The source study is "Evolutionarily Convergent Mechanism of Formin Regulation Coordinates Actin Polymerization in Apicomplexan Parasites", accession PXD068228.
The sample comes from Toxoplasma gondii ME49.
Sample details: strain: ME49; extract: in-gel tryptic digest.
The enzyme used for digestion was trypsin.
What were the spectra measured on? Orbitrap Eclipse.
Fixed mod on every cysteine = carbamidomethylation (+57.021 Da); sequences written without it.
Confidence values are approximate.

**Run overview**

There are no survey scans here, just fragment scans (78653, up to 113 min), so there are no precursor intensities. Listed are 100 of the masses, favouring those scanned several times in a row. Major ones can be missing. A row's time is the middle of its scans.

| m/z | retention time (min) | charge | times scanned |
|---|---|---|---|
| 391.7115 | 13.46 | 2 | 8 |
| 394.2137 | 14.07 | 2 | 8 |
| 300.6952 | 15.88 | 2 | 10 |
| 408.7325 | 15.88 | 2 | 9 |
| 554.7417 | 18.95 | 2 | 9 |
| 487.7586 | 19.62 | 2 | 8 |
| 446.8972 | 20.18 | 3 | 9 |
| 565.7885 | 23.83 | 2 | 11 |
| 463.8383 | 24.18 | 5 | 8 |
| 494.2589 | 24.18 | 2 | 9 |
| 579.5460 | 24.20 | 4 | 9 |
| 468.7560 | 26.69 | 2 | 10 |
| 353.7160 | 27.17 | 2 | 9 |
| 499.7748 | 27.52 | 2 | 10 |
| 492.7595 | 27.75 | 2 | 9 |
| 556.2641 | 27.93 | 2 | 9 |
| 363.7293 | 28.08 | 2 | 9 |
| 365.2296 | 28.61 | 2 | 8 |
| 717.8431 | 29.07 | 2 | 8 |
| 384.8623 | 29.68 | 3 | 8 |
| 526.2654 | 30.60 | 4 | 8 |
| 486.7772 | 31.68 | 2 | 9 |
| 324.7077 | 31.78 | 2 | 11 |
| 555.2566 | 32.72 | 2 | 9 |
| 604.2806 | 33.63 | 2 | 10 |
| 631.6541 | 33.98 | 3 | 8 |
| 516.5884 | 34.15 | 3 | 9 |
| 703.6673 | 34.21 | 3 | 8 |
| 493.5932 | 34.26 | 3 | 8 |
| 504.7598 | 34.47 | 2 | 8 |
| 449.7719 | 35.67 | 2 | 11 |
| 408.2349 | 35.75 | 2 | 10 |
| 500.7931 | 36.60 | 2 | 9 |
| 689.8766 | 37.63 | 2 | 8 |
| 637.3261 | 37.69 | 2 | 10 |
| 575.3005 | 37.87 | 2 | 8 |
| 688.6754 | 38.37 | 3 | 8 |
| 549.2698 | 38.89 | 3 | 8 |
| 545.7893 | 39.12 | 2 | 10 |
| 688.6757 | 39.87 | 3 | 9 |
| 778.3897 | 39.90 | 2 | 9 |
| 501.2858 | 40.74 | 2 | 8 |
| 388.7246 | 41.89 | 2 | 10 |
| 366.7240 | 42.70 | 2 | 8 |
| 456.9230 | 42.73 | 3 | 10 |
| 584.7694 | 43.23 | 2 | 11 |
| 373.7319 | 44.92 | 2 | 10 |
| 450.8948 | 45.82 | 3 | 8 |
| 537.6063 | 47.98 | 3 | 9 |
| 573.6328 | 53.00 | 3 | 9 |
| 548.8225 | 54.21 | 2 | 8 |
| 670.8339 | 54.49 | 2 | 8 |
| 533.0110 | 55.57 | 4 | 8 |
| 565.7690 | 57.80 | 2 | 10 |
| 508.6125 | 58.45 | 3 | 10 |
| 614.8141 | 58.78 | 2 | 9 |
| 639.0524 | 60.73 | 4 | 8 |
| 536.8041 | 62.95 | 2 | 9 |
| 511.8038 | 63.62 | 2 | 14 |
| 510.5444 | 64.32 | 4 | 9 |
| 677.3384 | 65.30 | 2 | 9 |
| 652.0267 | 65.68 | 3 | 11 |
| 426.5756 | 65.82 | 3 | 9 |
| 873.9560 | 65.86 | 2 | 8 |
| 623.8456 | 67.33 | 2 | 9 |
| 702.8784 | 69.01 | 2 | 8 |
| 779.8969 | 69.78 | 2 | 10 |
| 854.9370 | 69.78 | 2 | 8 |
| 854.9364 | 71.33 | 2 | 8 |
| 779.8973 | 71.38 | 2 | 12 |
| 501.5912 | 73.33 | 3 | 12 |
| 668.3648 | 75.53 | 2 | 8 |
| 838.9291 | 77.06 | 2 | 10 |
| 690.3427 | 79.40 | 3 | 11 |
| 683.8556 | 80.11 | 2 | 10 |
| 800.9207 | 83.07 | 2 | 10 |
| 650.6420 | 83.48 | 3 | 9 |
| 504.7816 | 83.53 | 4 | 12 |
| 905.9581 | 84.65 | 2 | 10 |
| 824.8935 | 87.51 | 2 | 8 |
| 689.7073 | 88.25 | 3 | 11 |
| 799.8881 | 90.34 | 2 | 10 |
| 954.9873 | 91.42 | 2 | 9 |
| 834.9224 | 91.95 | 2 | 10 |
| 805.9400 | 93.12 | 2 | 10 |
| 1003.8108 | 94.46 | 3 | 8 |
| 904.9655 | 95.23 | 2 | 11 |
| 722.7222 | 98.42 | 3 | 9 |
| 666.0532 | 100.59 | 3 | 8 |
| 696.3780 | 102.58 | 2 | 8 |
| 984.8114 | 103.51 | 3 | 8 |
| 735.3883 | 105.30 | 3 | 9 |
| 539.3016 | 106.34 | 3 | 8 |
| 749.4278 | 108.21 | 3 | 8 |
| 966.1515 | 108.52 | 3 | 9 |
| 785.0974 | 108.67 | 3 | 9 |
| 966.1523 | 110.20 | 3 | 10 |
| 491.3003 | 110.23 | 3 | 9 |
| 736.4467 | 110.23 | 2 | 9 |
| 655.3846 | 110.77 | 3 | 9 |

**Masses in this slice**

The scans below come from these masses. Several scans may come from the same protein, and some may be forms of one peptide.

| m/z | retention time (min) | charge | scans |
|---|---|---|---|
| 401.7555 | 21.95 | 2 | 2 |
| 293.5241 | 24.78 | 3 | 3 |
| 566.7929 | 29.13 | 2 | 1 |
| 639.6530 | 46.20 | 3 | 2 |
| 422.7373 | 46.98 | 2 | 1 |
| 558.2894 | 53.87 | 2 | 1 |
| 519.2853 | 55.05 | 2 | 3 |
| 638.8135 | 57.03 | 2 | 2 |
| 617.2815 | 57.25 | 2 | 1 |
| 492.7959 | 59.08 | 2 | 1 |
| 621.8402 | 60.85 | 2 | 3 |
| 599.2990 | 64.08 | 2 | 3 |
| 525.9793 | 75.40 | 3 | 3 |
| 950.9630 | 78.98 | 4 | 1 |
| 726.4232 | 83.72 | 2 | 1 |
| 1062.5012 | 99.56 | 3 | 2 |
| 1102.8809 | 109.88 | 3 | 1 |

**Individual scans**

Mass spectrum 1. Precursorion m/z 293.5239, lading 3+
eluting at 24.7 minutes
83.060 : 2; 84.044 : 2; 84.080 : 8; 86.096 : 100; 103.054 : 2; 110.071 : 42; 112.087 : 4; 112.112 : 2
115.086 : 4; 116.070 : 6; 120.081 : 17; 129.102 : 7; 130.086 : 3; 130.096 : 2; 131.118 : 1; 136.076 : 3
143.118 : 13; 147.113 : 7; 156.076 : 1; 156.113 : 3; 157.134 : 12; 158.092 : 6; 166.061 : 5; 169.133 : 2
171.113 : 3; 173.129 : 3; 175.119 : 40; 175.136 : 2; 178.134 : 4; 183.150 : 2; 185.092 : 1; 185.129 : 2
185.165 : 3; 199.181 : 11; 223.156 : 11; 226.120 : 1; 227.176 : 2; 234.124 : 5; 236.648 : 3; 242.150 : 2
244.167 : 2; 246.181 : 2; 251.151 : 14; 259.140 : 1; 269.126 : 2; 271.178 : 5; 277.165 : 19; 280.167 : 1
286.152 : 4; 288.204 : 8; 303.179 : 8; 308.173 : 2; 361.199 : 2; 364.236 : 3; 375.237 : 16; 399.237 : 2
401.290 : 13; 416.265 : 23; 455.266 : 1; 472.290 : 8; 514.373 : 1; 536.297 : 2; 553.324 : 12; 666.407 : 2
Leading candidate: VILHLQR
Confidence: 99%
Explained peaks: Q-NH3 immonium at 84.044, L/I immonium at 86.096, H immonium at 110.071, R-NH3 immonium at 112.087, y_1-NH3 at 158.092, y_1 at 175.119, a_2 at 185.165, IL-CO internal at 199.181, LH-CO internal at 223.156, IL internal at 227.176, LQ internal at 242.150, LH internal at 251.151, y_4²⁺ at 277.165, y_2-NH3 at 286.152, y_2 at 303.179, ILH internal at 364.236, y_3-NH3 at 399.237, y_3 at 416.265, y_4-NH3 at 536.297, y_4 at 553.324, y_5 at 666.407

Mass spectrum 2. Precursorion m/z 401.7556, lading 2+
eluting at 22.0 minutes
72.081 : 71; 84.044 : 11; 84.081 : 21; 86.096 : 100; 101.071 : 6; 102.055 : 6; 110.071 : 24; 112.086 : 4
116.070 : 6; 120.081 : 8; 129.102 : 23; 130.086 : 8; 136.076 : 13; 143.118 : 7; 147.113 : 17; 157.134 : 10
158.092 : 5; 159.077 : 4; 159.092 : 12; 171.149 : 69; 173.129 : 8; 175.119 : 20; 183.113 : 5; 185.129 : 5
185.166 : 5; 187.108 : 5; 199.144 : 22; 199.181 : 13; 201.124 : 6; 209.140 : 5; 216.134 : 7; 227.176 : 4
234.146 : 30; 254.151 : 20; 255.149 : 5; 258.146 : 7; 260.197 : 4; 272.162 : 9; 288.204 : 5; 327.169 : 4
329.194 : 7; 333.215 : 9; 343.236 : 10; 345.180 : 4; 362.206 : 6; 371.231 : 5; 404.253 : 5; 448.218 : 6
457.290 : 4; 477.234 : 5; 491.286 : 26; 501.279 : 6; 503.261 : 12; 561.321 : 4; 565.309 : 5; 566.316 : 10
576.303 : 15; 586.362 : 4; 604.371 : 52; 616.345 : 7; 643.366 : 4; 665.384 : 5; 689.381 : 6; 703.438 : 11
Leading candidate: VVISAVSK
Confidence: 99%
Explained peaks: V immonium at 72.081, K-NH3 immonium at 84.081, L/I immonium at 86.096, y_1-H2O at 129.102, y_1-NH3 at 130.086, y_1 at 147.113, SA internal at 159.077, a_2 at 171.149, IS-CO internal at 173.129, IS-H2O internal at 183.113, VS internal at 187.108, b_2 at 199.144, IS internal at 201.124, y_2-H2O at 216.134, y_2 at 234.146, ISA-H2O internal at 254.151, SAV internal at 258.146, ISA internal at 272.162, y_3 at 333.215, SAVS internal at 345.180, VISA internal at 371.231, y_4 at 404.253, y_5 at 491.286, y_6-H2O at 586.362, y_6 at 604.371, y_7 at 703.438
Likely interfering peptide: LLVDGSAK, charge 2, m/z 401.74; its peaks: b_2 at 227.176, y_4 at 362.206, y_5 at 477.234, y_6 at 576.303, y_7 at 689.381

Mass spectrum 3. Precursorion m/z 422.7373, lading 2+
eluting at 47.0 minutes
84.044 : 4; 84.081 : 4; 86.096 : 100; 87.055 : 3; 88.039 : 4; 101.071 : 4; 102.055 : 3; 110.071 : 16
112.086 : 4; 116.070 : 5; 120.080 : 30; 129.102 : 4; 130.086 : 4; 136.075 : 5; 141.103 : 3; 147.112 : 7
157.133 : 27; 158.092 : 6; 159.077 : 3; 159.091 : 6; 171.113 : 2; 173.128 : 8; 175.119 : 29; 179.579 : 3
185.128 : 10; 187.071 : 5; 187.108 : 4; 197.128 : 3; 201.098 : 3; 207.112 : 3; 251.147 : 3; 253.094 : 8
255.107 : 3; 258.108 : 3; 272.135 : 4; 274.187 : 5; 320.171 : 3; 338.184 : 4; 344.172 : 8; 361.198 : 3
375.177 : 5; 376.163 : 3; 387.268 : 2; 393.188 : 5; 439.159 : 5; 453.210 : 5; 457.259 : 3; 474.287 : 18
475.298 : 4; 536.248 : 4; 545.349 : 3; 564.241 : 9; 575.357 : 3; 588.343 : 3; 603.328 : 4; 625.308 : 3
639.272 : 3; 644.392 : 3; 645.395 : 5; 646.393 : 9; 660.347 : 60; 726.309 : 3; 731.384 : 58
Leading candidate: LAGELWR
Confidence: 99%
Explained peaks: E-H2O immonium at 84.044, L/I immonium at 86.096, E immonium at 102.055, R-NH3 immonium at 112.086, a_2 at 157.133, y_1-NH3 at 158.092, GE-CO internal at 159.077, W immonium at 159.091, y_1 at 175.119, b_2 at 185.128, GE internal at 187.071, AGE internal at 258.108, y_2-NH3 at 344.172, y_2 at 361.198, y_3-NH3 at 457.259, y_3 at 474.287, y_4 at 603.328, y_5 at 660.347, y_6 at 731.384

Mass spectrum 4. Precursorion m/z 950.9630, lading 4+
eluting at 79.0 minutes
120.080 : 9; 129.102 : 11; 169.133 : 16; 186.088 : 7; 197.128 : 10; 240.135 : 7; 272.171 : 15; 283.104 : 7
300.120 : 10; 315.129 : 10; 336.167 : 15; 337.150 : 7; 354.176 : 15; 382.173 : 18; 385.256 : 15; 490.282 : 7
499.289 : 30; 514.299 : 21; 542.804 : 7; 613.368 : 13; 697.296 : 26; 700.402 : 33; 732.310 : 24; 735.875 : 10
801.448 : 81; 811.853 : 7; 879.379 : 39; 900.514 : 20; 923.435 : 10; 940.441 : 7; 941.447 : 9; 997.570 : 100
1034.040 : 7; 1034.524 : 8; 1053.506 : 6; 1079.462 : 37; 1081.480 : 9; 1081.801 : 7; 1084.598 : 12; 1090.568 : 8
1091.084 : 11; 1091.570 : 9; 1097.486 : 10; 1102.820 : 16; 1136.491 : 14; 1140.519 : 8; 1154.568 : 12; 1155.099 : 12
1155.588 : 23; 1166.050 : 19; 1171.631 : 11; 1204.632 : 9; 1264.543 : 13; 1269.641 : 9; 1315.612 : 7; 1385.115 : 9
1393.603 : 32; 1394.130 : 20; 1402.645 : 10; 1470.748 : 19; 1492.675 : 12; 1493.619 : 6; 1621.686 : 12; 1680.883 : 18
Leading candidate: NRTECAFAEGQEVELEEKPLPSDSSPVTSVELPR
Confidence: 99%
Explained peaks: F immonium at 120.080, PV-CO internal at 169.133, GQ internal at 186.088, PV internal at 197.128, y_2 at 272.171, PSD internal at 300.120, EGQ internal at 315.129, y_3 at 385.256, y_9-H2O²⁺ at 490.282, y_9²⁺ at 499.289, y_4 at 514.299, y_10²⁺ at 542.804, y_5 at 613.368, b_12²⁺ at 697.296, y_6 at 700.402, b_6 at 732.310, y_14²⁺ at 735.875, y_7 at 801.448, b_7 at 879.379, y_8 at 900.514, y_9 at 997.570, y_19²⁺ at 1034.040, b_9 at 1079.462, y_10 at 1084.598, y_20²⁺ at 1090.568, b_10 at 1136.491, y_21²⁺ at 1155.099, b_20²⁺ at 1166.050, y_11 at 1171.631, y_22²⁺ at 1204.632, b_11 at 1264.543, y_12-NH3 at 1269.641, b_23²⁺ at 1315.612, b_25-NH3²⁺ at 1394.130, b_25²⁺ at 1402.645, y_14 at 1470.748, b_14 at 1621.686, y_16 at 1680.883

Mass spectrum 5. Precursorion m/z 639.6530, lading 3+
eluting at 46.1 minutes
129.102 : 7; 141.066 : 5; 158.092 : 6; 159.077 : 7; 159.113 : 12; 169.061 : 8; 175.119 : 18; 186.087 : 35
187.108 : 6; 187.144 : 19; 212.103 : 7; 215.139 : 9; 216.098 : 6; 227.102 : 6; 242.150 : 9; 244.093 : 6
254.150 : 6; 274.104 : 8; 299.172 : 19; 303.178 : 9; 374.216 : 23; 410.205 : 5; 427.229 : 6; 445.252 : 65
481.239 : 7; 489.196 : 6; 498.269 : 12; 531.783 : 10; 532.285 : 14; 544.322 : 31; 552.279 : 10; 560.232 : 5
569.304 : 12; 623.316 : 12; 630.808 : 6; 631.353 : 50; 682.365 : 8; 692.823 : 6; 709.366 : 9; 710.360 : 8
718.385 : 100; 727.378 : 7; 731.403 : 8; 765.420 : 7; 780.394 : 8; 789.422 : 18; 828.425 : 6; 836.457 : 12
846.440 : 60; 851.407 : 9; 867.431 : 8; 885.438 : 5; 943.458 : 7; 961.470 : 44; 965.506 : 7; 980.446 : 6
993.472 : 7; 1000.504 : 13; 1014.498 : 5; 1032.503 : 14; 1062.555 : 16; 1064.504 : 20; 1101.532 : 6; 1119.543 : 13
Leading candidate: ANLQAAASASADGASSVAAQR
Confidence: 99%
Explained peaks: AS-H2O internal at 141.066, a_2 at 158.092, AS internal at 159.077, SV-CO internal at 159.113, b_2-NH3 at 169.061, y_1 at 175.119, b_2 at 186.087, SV internal at 187.108, GAS internal at 216.098, LQ internal at 242.150, ADG internal at 244.093, SAD internal at 274.104, b_3 at 299.172, y_2 at 303.178, y_3 at 374.216, b_4-NH3 at 410.205, b_4 at 427.229, y_4 at 445.252, y_10²⁺ at 481.239, b_5 at 498.269, y_5 at 544.322, b_6-NH3 at 552.279, b_6 at 569.304, b_7-NH3 at 623.316, y_6 at 631.353, b_8-H2O at 709.366, y_7 at 718.385, b_8 at 727.378, b_9-H2O at 780.394, y_8 at 789.422, y_9-H2O at 828.425, y_9 at 846.440, b_10-H2O at 867.431, b_10 at 885.438, y_10-H2O at 943.458, y_10 at 961.470, y_11-H2O at 1014.498, y_11 at 1032.503, y_12-H2O at 1101.532, y_12 at 1119.543

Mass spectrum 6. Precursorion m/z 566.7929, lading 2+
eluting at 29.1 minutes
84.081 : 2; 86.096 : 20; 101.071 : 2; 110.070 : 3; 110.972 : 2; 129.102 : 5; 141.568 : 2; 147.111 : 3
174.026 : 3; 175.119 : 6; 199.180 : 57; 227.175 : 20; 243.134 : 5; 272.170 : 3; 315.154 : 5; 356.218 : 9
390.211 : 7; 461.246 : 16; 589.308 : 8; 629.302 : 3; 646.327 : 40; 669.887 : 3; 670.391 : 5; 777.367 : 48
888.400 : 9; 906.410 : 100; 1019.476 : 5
Leading candidate: LIEMGQATNR
Confidence: 99%
Explained peaks: L/I immonium at 86.096, Q immonium at 101.071, y_1 at 175.119, a_2 at 199.180, b_2 at 227.175, IE internal at 243.134, y_6-NH3²⁺ at 315.154, b_3 at 356.218, y_3 at 390.211, y_4 at 461.246, y_5 at 589.308, y_6-NH3 at 629.302, y_6 at 646.327, y_7 at 777.367, y_8-H2O at 888.400, y_8 at 906.410

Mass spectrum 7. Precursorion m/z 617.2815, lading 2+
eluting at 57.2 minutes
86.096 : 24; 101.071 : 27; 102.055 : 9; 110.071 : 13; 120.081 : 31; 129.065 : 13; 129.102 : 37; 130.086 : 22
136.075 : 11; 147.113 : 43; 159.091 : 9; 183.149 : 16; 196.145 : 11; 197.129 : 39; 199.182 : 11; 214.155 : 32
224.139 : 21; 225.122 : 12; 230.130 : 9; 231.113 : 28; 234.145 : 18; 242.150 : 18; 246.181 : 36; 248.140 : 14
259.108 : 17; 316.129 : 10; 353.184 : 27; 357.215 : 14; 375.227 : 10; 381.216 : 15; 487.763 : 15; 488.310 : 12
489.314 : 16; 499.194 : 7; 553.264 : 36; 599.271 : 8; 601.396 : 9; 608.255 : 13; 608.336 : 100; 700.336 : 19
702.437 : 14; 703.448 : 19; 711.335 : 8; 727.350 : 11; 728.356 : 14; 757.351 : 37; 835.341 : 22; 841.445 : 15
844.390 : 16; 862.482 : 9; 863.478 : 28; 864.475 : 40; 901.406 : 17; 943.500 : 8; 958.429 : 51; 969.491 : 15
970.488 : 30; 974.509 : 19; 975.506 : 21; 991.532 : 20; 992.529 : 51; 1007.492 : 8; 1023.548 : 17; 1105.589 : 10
Leading candidate: QFGGSGFGDFSK
Confidence: 99%
Explained peaks: a_1 at 101.071, F immonium at 120.081, y_1-H2O at 129.102, y_1-NH3 at 130.086, y_1 at 147.113, y_2 at 234.145, a_2 at 248.140, b_2-NH3 at 259.108, b_3-NH3 at 316.129, y_3 at 381.216, y_5 at 553.264, y_6 at 700.336, y_7 at 757.351, b_9-H2O at 835.341, y_8 at 844.390, y_9 at 901.406, y_10 at 958.429
Likely interfering peptide: QLQCTILEVK, charge 2, m/z 616.34; its peaks: b_2 at 242.150, y_2 at 246.181, y_3 at 375.227, y_4 at 488.310, y_5 at 601.396, y_6 at 702.437

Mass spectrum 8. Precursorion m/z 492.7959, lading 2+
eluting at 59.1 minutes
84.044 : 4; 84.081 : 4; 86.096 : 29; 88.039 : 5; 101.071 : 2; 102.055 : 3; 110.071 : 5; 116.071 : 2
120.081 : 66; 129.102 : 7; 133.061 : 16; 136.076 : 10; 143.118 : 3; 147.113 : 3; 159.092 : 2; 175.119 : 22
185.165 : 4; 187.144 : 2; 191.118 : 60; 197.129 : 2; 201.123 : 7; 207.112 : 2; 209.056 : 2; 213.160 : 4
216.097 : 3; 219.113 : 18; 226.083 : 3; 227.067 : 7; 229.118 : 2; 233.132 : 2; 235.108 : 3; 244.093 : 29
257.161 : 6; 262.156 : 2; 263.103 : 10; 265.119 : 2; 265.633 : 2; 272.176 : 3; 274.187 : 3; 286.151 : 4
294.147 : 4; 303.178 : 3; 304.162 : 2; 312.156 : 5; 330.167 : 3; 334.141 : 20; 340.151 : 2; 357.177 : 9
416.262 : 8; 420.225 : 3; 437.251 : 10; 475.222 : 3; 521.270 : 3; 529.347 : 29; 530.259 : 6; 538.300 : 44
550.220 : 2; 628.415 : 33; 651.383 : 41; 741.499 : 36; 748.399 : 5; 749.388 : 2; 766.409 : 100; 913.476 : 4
Leading candidate: DQLVLLQR
Confidence: 99%
Explained peaks: Q-NH3 immonium at 84.044, L/I immonium at 86.096, a_1 at 88.039, Q immonium at 101.071, y_1 at 175.119, a_2 at 216.097, b_2-H2O at 226.083, b_2-NH3 at 227.067, b_2 at 244.093, y_2-NH3 at 286.151, y_2 at 303.178, b_3-NH3 at 340.151, b_3 at 357.177, y_3 at 416.262, y_4 at 529.347, y_5 at 628.415, y_6 at 741.499

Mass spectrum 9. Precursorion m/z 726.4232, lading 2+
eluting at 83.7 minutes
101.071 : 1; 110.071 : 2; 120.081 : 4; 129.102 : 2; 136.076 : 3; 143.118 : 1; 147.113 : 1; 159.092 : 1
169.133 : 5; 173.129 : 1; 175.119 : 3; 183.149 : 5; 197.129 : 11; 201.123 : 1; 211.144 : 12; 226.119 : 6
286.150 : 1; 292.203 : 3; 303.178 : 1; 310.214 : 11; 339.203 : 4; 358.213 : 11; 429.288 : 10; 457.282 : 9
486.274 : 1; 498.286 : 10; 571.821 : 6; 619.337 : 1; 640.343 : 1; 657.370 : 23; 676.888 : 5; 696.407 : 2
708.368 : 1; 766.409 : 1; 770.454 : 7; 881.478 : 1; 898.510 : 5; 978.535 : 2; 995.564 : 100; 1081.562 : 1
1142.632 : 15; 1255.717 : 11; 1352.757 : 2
Leading candidate: VPLFPQLPASVQR
Confidence: 99%
Explained peaks: Q immonium at 101.071, F immonium at 120.081, a_2 at 169.133, y_1 at 175.119, PL-CO internal at 183.149, b_2 at 197.129, PL internal at 211.144, PQ internal at 226.119, y_2-NH3 at 286.150, b_3-H2O at 292.203, y_2 at 303.178, b_3 at 310.214, PQL internal at 339.203, PLF internal at 358.213, a_4 at 429.288, b_4 at 457.282, LFPQ internal at 486.274, y_9²⁺ at 498.286, y_10²⁺ at 571.821, y_6-NH3 at 640.343, y_6 at 657.370, y_12²⁺ at 676.888, PLFPQL internal at 696.407, y_7 at 770.454, y_8-NH3 at 881.478, y_8 at 898.510, y_9-NH3 at 978.535, y_9 at 995.564, y_10 at 1142.632, y_11 at 1255.717, y_12 at 1352.757

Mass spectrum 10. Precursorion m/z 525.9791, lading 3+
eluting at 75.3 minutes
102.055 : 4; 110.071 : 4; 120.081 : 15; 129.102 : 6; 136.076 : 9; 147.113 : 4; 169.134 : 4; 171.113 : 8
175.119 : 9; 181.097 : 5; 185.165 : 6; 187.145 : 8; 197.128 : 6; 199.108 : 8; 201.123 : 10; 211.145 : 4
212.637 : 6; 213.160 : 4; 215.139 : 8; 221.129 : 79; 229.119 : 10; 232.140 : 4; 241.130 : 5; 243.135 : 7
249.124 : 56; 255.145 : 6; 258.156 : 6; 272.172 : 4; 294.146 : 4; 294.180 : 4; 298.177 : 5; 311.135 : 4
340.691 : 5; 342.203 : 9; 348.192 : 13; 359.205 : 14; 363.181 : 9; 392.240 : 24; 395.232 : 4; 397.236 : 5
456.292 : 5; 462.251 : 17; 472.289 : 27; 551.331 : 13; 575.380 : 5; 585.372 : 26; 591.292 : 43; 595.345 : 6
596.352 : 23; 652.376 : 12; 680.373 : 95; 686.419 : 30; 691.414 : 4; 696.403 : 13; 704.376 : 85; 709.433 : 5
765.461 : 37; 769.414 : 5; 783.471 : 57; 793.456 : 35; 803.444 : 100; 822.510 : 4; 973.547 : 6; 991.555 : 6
Leading candidate: TRPPVELPTLLSPR
Confidence: 99%
Explained peaks: E immonium at 102.055, y_1 at 175.119, b_2-NH3 at 241.130, y_2-NH3 at 255.145, b_2 at 258.156, y_2 at 272.172, PPV internal at 294.180, LSP internal at 298.177, b_6²⁺ at 340.691, VEL internal at 342.203, y_3 at 359.205, y_7²⁺ at 392.240, b_7²⁺ at 397.236, y_4 at 472.289, b_5 at 551.331, y_5 at 585.372, a_6 at 652.376, b_6 at 680.373, y_6 at 686.419, y_7-H2O at 765.461, y_7 at 783.471, b_7 at 793.456, b_9-H2O at 973.547, b_9 at 991.555

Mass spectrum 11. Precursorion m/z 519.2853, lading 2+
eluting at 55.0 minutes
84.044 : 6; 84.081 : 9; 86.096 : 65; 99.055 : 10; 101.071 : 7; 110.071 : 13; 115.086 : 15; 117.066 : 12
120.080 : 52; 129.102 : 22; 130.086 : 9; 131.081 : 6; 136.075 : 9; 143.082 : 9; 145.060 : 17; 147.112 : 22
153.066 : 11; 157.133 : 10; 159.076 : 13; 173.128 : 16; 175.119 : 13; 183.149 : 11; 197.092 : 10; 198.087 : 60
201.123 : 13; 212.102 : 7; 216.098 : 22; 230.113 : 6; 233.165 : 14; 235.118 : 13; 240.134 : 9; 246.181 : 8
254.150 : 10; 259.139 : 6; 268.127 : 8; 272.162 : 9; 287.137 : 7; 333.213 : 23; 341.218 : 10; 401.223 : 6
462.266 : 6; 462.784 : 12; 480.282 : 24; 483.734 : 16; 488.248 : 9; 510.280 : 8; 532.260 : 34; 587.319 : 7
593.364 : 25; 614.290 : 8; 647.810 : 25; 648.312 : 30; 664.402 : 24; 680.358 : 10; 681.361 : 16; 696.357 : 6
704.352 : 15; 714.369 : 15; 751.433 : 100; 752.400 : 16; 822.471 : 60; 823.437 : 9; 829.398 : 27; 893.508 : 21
Leading candidate: GSAASALFSVK
Confidence: 99%
Explained peaks: K-NH3 immonium at 84.081, L/I immonium at 86.096, AA-CO internal at 115.086, a_2 at 117.066, F immonium at 120.080, y_1-H2O at 129.102, y_1-NH3 at 130.086, SA-CO internal at 131.081, AA internal at 143.082, b_2 at 145.060, y_1 at 147.112, SA internal at 159.076, b_3-H2O at 198.087, SAA-H2O internal at 212.102, b_3 at 216.098, SAA internal at 230.113, y_2 at 246.181, SAL-H2O internal at 254.150, a_4 at 259.139, SAL internal at 272.162, b_4 at 287.137, y_3 at 333.213, y_4-H2O at 462.266, y_4 at 480.282, parent-H2O²⁺ at 510.280, y_5 at 593.364, y_6 at 664.402, y_7 at 751.433, y_8 at 822.471, y_9 at 893.508

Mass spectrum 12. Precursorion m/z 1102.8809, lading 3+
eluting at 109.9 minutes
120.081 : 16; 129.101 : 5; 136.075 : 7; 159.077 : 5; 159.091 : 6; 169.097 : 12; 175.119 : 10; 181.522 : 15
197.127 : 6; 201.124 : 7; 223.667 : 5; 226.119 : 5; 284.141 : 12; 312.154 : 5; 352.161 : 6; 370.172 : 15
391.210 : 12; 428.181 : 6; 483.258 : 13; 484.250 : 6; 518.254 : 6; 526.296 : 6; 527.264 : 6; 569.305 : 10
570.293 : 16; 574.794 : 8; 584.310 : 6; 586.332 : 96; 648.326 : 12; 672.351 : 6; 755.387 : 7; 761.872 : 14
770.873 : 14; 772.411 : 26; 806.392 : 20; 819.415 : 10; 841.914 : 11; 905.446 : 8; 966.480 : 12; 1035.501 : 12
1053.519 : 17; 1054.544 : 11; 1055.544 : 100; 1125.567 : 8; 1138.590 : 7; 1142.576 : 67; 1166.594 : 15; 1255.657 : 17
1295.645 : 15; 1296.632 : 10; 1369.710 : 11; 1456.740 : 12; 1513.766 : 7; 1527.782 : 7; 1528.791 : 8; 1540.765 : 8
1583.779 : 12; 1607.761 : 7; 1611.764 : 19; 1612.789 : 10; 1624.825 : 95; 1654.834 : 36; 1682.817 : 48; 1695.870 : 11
Leading candidate: AYRPPSFFSLESSAAAPASNLSPWWPGSGIR
Confidence: 99%
Explained peaks: F immonium at 120.081, Y immonium at 136.075, SA internal at 159.077, W immonium at 159.091, AP internal at 169.097, y_1 at 175.119, SL internal at 201.124, PW internal at 284.141, PASN internal at 370.172, b_3 at 391.210, PASNL internal at 483.258, b_9-H2O²⁺ at 518.254, b_9²⁺ at 527.264, y_6-NH3 at 569.305, PASNLS internal at 570.293, b_10-H2O²⁺ at 574.794, y_6 at 586.332, b_11²⁺ at 648.326, b_6 at 672.351, y_7-NH3 at 755.387, b_14-H2O²⁺ at 761.872, b_14²⁺ at 770.873, y_7 at 772.411, b_15²⁺ at 806.392, b_7 at 819.415, b_16²⁺ at 841.914, b_8 at 966.480, b_9-H2O at 1035.501, b_9 at 1053.519, y_9 at 1055.544, y_10-NH3 at 1125.567, y_10 at 1142.576, b_10 at 1166.594, y_11 at 1255.657, b_11 at 1295.645, y_12 at 1369.710, y_13 at 1456.740, y_14 at 1527.782, y_14 iso1 at 1528.791, b_14 at 1540.765, a_15 at 1583.779, b_15 at 1611.764, y_15 at 1624.825, a_16 at 1654.834, b_16 at 1682.817, y_16 at 1695.870

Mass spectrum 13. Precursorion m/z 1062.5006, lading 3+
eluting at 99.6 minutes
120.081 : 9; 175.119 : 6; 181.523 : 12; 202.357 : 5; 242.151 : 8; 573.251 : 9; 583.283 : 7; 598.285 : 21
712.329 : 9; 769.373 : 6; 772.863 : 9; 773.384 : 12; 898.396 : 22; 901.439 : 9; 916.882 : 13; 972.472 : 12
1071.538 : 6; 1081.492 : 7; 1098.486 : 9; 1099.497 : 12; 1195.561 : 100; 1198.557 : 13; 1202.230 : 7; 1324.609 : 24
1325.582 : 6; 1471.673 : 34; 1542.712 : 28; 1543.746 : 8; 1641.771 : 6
Leading candidate: IQDSEPVGGSEVFQAVAFEPSIGEESSFSR
Confidence: 99%
Explained peaks: F immonium at 120.081, y_1 at 175.119, b_2 at 242.151, b_5 at 573.251, y_5 at 583.283, y_11²⁺ at 598.285, y_6 at 712.329, b_7 at 769.373, y_8 at 898.396, b_11-H2O at 1081.492, b_11 at 1099.497, y_11 at 1195.561, b_12 at 1198.557, y_12 at 1324.609, y_13 at 1471.673, y_14 at 1542.712, y_15 at 1641.771

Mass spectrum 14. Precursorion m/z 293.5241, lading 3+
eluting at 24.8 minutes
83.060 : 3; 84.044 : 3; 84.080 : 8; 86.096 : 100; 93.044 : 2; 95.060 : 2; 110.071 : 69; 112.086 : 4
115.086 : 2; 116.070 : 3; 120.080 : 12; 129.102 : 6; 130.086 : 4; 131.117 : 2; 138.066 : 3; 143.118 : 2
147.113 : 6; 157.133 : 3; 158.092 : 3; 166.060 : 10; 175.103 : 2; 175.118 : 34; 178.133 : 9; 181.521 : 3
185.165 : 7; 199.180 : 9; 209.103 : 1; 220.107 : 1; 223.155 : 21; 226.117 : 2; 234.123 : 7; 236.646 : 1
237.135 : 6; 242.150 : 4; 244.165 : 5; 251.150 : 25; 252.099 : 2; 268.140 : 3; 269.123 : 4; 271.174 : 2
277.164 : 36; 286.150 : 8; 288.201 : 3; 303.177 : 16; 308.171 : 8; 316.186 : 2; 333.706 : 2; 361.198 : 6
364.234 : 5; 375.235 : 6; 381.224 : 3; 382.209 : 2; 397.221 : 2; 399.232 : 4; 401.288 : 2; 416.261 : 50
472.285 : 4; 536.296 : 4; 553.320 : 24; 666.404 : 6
The same precursor as scan 1 and at about the same time. Recurring here: scan 1's y_1, y_2, y_3, y_4, y_4²⁺ and y_5.
Leading candidate: VILHLQR
Confidence: 99%
Explained peaks: Q-NH3 immonium at 84.044, L/I immonium at 86.096, H immonium at 110.071, R-NH3 immonium at 112.086, y_1-NH3 at 158.092, y_1 at 175.118, a_2 at 185.165, LH-CO internal at 223.155, LQ internal at 242.150, LH internal at 251.150, y_4²⁺ at 277.164, y_2-NH3 at 286.150, y_2 at 303.177, y_5²⁺ at 333.706, ILH internal at 364.234, y_3-NH3 at 399.232, y_3 at 416.261, y_4-NH3 at 536.296, y_4 at 553.320, y_5 at 666.404

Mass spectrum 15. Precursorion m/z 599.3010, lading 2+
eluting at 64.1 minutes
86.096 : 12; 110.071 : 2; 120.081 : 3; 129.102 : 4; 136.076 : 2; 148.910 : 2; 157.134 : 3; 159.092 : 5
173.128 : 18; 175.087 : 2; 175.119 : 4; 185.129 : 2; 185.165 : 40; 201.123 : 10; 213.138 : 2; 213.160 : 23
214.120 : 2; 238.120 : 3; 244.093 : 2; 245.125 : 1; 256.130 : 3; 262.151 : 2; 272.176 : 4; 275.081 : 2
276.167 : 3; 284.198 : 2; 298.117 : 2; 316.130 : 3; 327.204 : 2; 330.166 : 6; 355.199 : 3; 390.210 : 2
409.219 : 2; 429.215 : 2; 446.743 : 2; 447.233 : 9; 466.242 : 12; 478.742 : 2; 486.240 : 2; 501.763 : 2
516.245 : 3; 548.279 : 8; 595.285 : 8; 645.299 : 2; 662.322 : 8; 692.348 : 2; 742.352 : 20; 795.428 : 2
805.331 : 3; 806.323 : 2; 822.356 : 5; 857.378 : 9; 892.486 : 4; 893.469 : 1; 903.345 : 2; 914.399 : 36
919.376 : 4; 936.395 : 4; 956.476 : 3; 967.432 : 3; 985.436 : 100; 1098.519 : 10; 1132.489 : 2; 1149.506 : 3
Leading candidate: VLAGDFEGFSR
Confidence: 99%
Explained peaks: L/I immonium at 86.096, F immonium at 120.081, LA-CO internal at 157.134, y_1 at 175.119, LA internal at 185.129, a_2 at 185.165, b_2 at 213.160, AGD internal at 244.093, y_2-NH3 at 245.125, y_2 at 262.151, b_3 at 284.198, y_3 at 409.219, y_4 at 466.242, y_5 at 595.285, y_6 at 742.352, y_7 at 857.378, y_8 at 914.399, y_9-H2O at 967.432, y_9 at 985.436, y_10 at 1098.519

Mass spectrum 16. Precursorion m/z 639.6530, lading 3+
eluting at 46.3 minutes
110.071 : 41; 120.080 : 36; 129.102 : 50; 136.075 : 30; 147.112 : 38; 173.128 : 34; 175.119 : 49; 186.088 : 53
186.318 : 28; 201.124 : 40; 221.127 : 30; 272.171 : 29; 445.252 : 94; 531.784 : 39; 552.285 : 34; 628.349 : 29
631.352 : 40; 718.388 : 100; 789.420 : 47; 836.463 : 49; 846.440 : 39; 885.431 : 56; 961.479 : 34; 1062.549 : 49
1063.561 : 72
The same precursor as scan 5 and at about the same time. Recurring here: that scan's b_10, y_1, y_4, y_6, y_7, y_8, y_9 and y_10.
Leading candidate: ANLQAAASASADGASSVAAQR
Confidence: 90%
Explained peaks: y_1 at 175.119, b_2 at 186.088, y_4 at 445.252, y_6 at 631.352, y_7 at 718.388, y_8 at 789.420, y_9 at 846.440, b_10 at 885.431, y_10 at 961.479

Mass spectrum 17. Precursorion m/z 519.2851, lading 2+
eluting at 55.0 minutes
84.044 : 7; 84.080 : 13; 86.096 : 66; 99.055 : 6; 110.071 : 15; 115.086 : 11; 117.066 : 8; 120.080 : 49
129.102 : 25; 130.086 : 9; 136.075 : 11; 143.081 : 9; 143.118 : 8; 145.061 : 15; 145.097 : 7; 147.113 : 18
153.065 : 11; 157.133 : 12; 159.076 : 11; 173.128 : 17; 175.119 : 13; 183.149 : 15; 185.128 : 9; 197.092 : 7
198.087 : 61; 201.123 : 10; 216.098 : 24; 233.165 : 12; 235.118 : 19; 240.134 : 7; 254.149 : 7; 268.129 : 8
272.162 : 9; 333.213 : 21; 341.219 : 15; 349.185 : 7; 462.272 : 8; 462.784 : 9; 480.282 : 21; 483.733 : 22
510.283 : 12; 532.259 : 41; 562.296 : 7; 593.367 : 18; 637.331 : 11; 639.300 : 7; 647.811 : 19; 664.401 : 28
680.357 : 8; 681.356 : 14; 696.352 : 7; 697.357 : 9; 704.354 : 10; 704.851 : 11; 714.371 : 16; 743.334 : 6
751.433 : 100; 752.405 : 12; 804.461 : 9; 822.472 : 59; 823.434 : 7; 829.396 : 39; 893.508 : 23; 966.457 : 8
The same precursor as scan 11 and at about the same time. The peaks in common include that scan's y_1, y_3, y_4, y_5, y_6, y_7, y_8 and y_9.
Leading candidate: GSAASALFSVK
Confidence: 99%
Explained peaks: K-NH3 immonium at 84.080, L/I immonium at 86.096, AA-CO internal at 115.086, a_2 at 117.066, F immonium at 120.080, y_1-H2O at 129.102, y_1-NH3 at 130.086, AA internal at 143.081, b_2 at 145.061, y_1 at 147.113, AL-CO internal at 157.133, SA internal at 159.076, AL internal at 185.128, b_3-H2O at 198.087, b_3 at 216.098, SAL-H2O internal at 254.149, SAL internal at 272.162, y_3 at 333.213, y_4-H2O at 462.272, y_4 at 480.282, parent-H2O²⁺ at 510.283, y_5 at 593.367, y_6 at 664.401, y_7 at 751.433, y_8-H2O at 804.461, y_8 at 822.472, y_9 at 893.508

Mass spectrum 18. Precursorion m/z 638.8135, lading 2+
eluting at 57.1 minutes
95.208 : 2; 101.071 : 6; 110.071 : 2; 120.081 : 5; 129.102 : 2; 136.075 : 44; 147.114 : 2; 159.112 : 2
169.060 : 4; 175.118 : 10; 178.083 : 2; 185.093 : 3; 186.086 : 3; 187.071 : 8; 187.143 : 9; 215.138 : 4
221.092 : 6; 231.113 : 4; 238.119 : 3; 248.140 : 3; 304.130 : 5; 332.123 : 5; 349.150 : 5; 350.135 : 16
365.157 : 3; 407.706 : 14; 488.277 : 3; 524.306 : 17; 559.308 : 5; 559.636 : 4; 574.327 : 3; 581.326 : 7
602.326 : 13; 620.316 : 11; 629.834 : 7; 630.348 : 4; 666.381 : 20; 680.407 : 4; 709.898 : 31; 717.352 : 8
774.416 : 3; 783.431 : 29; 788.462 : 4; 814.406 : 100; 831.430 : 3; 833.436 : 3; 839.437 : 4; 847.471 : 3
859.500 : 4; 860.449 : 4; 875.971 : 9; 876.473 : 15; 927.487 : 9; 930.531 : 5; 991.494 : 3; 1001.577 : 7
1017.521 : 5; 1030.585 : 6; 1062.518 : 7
Leading candidate: EGYLPDNALER
Confidence: 99%
Explained peaks: Y immonium at 136.075, b_2-H2O at 169.060, y_1 at 175.118, NA internal at 186.086, b_2 at 187.071, GY internal at 221.092, b_3-H2O at 332.123, b_3 at 350.135, y_7²⁺ at 407.706, y_4 at 488.277, y_5 at 602.326, y_6 at 717.352, y_7 at 814.406, y_8 at 927.487

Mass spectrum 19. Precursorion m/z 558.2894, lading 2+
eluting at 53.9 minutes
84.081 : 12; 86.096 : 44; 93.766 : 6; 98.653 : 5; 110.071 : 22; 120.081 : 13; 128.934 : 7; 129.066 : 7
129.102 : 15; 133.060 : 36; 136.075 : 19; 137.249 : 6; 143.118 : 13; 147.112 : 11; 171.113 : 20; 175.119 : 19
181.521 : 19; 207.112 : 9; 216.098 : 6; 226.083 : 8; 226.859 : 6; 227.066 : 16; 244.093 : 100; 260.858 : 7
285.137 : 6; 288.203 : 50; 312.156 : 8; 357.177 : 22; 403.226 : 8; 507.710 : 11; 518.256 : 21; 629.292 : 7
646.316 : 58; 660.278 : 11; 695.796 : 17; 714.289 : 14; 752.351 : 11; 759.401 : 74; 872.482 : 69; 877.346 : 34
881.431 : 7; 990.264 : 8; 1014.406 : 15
Leading candidate: DQLLQDDLR
Confidence: 99%
Explained peaks: L/I immonium at 86.096, y_1 at 175.119, a_2 at 216.098, b_2-H2O at 226.083, b_2-NH3 at 227.066, b_2 at 244.093, y_2 at 288.203, b_3 at 357.177, y_3 at 403.226, y_4 at 518.256, y_5-NH3 at 629.292, y_5 at 646.316, y_6 at 759.401, y_7 at 872.482

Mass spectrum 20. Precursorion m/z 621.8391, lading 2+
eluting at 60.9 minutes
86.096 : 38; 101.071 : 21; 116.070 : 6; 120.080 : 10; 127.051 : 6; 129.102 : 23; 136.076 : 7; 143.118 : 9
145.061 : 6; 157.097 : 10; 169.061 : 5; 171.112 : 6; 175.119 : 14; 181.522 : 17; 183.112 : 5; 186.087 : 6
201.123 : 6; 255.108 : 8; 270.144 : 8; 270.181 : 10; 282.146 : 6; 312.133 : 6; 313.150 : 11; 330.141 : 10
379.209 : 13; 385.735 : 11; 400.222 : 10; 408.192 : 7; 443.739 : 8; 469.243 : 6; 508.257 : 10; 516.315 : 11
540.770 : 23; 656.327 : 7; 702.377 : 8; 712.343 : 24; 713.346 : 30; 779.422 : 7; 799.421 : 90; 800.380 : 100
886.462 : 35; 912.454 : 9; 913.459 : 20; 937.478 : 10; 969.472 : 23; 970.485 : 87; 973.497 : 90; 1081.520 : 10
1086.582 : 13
Leading candidate: GVISSPADELVR
Confidence: 99%
Explained peaks: L/I immonium at 86.096, a_2 at 129.102, b_2 at 157.097, y_1 at 175.119, IS-H2O internal at 183.112, IS internal at 201.123, b_3 at 270.181, y_7²⁺ at 400.222, y_8²⁺ at 443.739, y_4 at 516.315, y_6 at 702.377, y_7 at 799.421, y_8 at 886.462, b_10 at 969.472, y_9 at 973.497, y_10 at 1086.582
Likely interfering peptide: GSQGLSGFEGFR, charge 2, m/z 621.30; its peaks: b_2 at 145.061, b_4 at 330.141, y_3 at 379.209, y_6 at 712.343, y_8 at 912.454

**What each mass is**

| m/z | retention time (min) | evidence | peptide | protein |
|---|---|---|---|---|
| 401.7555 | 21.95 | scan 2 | VVISAVSK | Transmembrane protein (A0A125YQX5) |
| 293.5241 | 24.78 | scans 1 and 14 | VILHLQR | GRA9 |
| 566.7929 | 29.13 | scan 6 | LIEMGQATNR | Transmembrane protein (A0A125YQX5) |
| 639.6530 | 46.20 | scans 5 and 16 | ANLQAAASASADGASSVAAQR | Transmembrane protein (A0A125YQX5) |
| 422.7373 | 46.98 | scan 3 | LAGELWR | Transmembrane protein (A0A125YTH2) |
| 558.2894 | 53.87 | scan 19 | DQLLQDDLR | Transmembrane protein (A0A125YTH2) |
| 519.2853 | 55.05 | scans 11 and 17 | GSAASALFSVK | Transmembrane protein (A0A125YTH2) |
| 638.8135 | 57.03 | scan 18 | EGYLPDNALER | GRA9 |
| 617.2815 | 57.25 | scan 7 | QFGGSGFGDFSK | GRA9 |
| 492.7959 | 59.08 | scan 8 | DQLVLLQR | Transmembrane protein (A0A125YTH2) |
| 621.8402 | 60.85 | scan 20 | GVISSPADELVR | Transmembrane protein (A0A125YTH2) |
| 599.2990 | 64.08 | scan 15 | VLAGDFEGFSR | GRA9 |
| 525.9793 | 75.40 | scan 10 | TRPPVELPTLLSPR | Transmembrane protein (A0A125YTH2) |
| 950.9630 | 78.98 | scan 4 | NRTECAFAEGQEVELEEKPLPSDSSPVTSVELPR | GRA9 |
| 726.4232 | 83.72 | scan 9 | VPLFPQLPASVQR | Transmembrane protein (A0A125YTH2) |
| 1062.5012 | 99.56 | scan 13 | IQDSEPVGGSEVFQAVAFEPSIGEESSFSR | Transmembrane protein (A0A125YTH2) |
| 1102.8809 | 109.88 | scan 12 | AYRPPSFFSLESSAAAPASNLSPWWPGSGIR | Transmembrane protein (A0A125YTH2) |

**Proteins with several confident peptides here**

- Scans 1, 4, 7, 14, 15 and 18: 5 peptides of Dense granule protein GRA9 (GRA9, A0A125YVM0). These scans cover residues 71-82, 155-161, 246-267 and 277-310 of its 318 residues.
- Scans 2, 5, 6 and 16: 3 peptides of Transmembrane protein (TGME49_255400, A0A125YQX5). These scans cover residues 10-17, 37-46 and 92-112 of its 311 residues.
- Scans 3, 8, 9, 10, 11, 12, 13, 17, 19 and 20: 9 peptides of Transmembrane protein (TGME49_258860, A0A125YTH2). These scans cover residues 114-124, 137-143, 197-249, 313-326, 489-518, 545-552 and 831-842 of its 976 residues.